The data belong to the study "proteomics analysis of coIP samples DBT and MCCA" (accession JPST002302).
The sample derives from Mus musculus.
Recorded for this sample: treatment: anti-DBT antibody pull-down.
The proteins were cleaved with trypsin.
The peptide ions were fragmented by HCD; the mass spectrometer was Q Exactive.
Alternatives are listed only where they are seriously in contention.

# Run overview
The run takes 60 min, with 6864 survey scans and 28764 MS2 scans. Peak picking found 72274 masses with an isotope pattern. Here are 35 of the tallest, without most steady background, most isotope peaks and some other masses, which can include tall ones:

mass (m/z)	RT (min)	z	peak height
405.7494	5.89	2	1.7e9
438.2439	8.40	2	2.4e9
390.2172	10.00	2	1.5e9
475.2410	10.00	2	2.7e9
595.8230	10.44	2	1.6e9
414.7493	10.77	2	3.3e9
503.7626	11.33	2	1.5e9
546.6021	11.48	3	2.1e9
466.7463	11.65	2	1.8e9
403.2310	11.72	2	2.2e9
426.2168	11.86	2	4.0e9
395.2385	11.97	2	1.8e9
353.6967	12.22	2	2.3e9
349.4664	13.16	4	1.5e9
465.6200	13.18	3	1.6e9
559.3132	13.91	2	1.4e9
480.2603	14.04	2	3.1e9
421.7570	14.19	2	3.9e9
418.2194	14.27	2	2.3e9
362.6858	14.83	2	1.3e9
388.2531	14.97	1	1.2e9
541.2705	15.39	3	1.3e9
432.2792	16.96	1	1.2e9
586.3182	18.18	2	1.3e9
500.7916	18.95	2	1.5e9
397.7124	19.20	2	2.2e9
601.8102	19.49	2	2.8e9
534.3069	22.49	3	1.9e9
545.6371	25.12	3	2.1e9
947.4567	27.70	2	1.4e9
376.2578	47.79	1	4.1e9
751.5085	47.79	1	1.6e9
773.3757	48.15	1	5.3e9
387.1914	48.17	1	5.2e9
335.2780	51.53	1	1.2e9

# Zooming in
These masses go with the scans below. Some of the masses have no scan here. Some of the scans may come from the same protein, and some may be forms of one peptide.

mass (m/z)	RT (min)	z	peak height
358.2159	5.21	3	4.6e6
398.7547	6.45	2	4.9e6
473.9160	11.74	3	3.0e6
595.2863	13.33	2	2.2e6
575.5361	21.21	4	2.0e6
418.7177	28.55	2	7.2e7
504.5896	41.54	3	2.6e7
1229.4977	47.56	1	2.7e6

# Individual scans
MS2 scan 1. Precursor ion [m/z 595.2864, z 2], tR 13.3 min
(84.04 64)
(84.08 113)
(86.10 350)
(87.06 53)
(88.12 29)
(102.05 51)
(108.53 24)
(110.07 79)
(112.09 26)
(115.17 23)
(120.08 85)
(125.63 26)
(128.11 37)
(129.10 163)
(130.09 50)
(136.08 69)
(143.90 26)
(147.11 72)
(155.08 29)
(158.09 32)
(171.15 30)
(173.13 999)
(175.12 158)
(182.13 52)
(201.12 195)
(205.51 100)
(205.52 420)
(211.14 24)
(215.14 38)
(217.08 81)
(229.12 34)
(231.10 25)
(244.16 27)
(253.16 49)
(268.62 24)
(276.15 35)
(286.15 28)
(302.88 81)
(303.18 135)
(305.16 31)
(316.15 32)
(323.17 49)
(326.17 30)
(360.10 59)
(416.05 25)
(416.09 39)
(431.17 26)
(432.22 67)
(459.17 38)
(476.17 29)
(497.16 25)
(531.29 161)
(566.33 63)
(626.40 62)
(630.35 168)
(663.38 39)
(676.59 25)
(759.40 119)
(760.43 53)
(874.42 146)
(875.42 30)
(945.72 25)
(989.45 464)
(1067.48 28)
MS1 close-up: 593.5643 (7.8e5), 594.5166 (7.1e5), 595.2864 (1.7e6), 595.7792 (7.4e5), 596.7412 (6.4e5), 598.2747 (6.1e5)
Candidates, best first:
* SIDDEVVEQR (prob. 99%)
Matched peaks:
a2: 173.13
y8: 989.45
L/I immonium: 86.10
b2: 201.12
y5: 630.35
y4: 531.29
y1: 175.12
y7: 874.42
y2: 303.18
y6: 759.40
y3: 432.22
E-H2O immonium: 84.04
internal DDE: 360.10
E immonium: 102.05
internal DDEV: 459.17
internal ID: 229.12
b3: 316.15
y1-NH3: 158.09
y2-NH3: 286.15
R-NH3 immonium: 112.09
b4: 431.17

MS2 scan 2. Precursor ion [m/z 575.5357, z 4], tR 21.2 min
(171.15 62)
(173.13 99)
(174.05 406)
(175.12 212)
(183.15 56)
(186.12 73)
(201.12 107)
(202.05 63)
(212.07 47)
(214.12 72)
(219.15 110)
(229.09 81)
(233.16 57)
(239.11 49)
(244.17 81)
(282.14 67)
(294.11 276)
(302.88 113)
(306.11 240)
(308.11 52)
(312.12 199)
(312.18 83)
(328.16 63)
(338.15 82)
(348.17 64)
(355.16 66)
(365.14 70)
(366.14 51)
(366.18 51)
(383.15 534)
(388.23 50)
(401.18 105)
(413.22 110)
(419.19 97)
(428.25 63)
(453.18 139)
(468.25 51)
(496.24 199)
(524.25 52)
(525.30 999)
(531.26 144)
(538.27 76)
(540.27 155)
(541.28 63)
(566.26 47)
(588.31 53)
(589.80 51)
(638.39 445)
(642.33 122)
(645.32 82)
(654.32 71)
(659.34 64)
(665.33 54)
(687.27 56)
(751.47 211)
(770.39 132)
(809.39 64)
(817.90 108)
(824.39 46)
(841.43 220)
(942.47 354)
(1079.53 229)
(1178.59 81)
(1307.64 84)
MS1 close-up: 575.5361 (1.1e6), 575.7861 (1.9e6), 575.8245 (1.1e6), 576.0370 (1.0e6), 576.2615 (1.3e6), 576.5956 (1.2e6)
Candidates, best first:
* ISW(diox)FVNNVEVHTAQTQTHR (prob. 90%)
Matched peaks:
y8: 942.47
y9: 1079.53
y7: 841.43
y1: 175.12
y9 2+: 540.27
y9-H2O 2+: 531.26
internal SW(diox)F: 453.18
y6: 770.39
y5: 642.33
y3: 413.22
y14 2+: 817.90
b2: 201.12
b3-H2O: 401.18
a2: 173.13
b3: 419.19
y11: 1307.64
y2: 312.18
y11-H2O 2+: 645.32
y10: 1178.59
a4: 538.27
y11 2+: 654.32
internal EVH-H2O: 348.17
y14-NH3 2+: 809.39
y4: 541.28
internal VNN: 328.16
b5: 665.33
y4-NH3: 524.25
y10 2+: 589.80
internal EVH: 366.18
b4: 566.26
y7-NH3: 824.39

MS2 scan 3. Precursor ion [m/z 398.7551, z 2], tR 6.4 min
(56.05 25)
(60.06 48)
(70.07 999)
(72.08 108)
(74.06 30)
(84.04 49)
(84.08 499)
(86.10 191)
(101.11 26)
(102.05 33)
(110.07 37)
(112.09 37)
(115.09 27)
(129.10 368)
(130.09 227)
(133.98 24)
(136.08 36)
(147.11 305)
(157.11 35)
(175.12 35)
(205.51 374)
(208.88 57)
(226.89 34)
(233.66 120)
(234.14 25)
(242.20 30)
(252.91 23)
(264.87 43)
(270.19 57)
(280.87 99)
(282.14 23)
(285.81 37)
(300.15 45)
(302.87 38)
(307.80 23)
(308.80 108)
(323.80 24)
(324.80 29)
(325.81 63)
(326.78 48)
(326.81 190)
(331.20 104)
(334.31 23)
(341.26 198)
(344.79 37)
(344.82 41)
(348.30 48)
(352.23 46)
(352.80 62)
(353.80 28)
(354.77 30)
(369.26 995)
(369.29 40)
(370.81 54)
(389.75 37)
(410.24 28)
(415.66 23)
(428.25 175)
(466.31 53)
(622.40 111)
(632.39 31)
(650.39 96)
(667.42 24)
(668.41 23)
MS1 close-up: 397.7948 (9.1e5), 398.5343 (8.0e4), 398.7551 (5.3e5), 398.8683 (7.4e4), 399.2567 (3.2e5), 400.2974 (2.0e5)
Candidates, best first:
* RLVPPSK (prob. 98%)
Matched peaks:
P immonium: 70.07
b3: 369.26
K-NH3 immonium: 84.08
y1-H2O: 129.10
y1: 147.11
y1-NH3: 130.09
a3: 341.26
L/I immonium: 86.10
y4: 428.25
b4 2+: 233.66
a6: 622.40
V immonium: 72.08
y3: 331.20
b6: 650.39
b2: 270.19
b4: 466.31
b3-NH3: 352.23
R-NH3 immonium: 112.09
precursor-H2O 2+: 389.75
b6-H2O: 632.39
a2: 242.20
y4-H2O: 410.24
K immonium: 101.11
y2: 234.14
internal PPS: 282.14

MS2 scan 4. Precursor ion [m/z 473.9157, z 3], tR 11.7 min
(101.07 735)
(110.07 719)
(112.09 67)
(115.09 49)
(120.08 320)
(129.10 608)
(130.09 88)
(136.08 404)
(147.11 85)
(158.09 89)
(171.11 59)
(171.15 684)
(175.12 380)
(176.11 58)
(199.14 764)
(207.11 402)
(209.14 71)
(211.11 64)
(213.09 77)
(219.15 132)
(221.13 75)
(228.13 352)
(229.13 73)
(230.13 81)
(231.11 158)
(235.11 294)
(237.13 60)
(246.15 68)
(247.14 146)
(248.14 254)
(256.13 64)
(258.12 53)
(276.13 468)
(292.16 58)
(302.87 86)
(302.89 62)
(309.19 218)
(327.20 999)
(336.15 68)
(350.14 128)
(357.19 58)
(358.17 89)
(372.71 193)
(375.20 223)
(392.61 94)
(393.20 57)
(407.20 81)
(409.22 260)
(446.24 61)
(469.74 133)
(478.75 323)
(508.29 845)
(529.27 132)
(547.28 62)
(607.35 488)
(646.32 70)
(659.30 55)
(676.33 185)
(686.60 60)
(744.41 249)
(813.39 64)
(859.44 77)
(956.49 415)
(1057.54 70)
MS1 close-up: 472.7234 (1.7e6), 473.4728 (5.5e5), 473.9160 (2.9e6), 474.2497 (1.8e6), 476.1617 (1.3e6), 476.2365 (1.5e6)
Candidates, best first:
* KSFTPDHVVYAR (prob. 99%)
Matched peaks:
y4: 508.29
internal VV: 199.14
H immonium: 110.07
internal VV-CO: 171.15
y5: 607.35
y8: 956.49
Y immonium: 136.08
internal SF-CO: 207.11
y1: 175.12
y8 2+: 478.75
F immonium: 120.08
internal SF: 235.11
y3: 409.22
y6: 744.41
y6 2+: 372.71
b6: 676.33
y8-H2O 2+: 469.74
y9 2+: 529.27
internal PDH: 350.14
y1-NH3: 158.09
b7 2+: 407.20
internal PD: 213.09
y7: 859.44
y2-NH3: 229.13
internal HV-CO: 209.14
y11 2+: 646.32
y9: 1057.54
y2: 246.15
internal SFT: 336.15
R-NH3 immonium: 112.09
b7: 813.39
b4-H2O: 446.24
internal HV: 237.13
b6-NH3: 659.30

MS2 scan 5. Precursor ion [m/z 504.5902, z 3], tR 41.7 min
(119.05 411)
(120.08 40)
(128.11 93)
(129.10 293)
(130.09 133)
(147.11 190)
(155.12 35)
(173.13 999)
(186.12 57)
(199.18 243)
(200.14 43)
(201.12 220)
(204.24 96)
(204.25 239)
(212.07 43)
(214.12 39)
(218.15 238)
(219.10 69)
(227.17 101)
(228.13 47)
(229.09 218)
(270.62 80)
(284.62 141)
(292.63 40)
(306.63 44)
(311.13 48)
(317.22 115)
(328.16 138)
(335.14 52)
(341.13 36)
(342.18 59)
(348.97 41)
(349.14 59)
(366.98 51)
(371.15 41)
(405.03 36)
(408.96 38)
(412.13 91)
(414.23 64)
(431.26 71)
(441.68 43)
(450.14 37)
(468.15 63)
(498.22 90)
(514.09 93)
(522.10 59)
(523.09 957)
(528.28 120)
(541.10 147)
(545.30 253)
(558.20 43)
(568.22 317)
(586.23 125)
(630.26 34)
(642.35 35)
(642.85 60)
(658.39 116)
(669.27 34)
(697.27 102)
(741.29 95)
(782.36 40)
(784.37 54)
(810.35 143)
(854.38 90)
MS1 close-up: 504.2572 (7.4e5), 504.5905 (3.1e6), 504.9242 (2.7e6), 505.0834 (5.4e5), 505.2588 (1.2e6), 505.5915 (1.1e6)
Candidates, best first: no confident match

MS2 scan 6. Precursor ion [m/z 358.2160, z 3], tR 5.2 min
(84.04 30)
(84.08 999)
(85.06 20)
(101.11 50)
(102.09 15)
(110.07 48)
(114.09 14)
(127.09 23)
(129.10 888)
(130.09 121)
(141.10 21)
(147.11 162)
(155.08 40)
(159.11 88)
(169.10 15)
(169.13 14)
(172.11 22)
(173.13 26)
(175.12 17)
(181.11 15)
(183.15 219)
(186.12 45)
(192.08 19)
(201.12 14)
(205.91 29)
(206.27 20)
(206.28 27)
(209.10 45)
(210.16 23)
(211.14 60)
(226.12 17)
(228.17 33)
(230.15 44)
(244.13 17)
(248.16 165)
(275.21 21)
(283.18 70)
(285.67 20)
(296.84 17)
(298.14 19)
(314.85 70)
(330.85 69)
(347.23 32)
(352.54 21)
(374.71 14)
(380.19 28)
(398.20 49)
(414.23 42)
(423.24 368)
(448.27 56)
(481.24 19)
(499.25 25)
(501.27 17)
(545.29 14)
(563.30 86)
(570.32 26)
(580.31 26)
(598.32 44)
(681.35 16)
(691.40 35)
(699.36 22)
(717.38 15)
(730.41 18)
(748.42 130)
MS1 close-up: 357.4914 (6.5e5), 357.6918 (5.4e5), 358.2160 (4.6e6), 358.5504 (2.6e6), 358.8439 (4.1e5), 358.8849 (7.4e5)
Candidates, best first:
* KVE(cam)SLIAQK (prob. 25%)
* K(cam)VESLIAQK (prob. 25%)
* PTQASITKVK (prob. 10%)
Matched peaks under the best match:
K-NH3 immonium: 84.08
y1-H2O: 129.10
y7 2+: 423.24
y1: 147.11
y1-NH3: 130.09
b2-NH3: 211.14
a1: 101.11
y4 2+: 230.15
b3: 414.23
b2: 228.17
Q-NH3 immonium: 84.04
b2-H2O: 210.16
precursor-NH3 3+: 352.54
b4: 501.27

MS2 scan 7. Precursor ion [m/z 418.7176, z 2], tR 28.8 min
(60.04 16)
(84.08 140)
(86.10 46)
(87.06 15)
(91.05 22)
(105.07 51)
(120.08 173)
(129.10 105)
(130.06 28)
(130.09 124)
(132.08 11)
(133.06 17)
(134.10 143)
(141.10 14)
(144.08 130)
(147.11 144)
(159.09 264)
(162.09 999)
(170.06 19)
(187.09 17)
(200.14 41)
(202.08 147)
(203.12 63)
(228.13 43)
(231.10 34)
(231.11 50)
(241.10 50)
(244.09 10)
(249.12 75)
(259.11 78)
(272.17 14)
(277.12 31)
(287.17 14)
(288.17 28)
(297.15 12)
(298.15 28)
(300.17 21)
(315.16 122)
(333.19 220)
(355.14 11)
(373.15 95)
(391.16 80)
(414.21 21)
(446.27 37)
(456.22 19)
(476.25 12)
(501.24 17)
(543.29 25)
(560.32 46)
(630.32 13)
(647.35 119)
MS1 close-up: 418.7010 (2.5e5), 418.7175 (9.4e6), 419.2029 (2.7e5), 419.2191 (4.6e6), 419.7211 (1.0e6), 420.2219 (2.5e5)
Candidates, best first: not identified

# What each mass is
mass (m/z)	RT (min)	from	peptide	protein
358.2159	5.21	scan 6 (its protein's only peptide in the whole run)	KVE(cam)SLIAQK (only a guess)	Lamb1, if the peptide is right (rests on one peptide)
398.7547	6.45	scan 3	RLVPPSK	Ehd2
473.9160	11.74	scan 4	KSFTPDHVVYAR	Cavin1
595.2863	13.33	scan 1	SIDDEVVEQR	Prkaa2
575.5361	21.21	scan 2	ISW(diox)FVNNVEVHTAQTQTHR	Ighg2a (or a close relative)
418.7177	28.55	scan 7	not assigned	-
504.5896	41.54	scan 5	not assigned	-
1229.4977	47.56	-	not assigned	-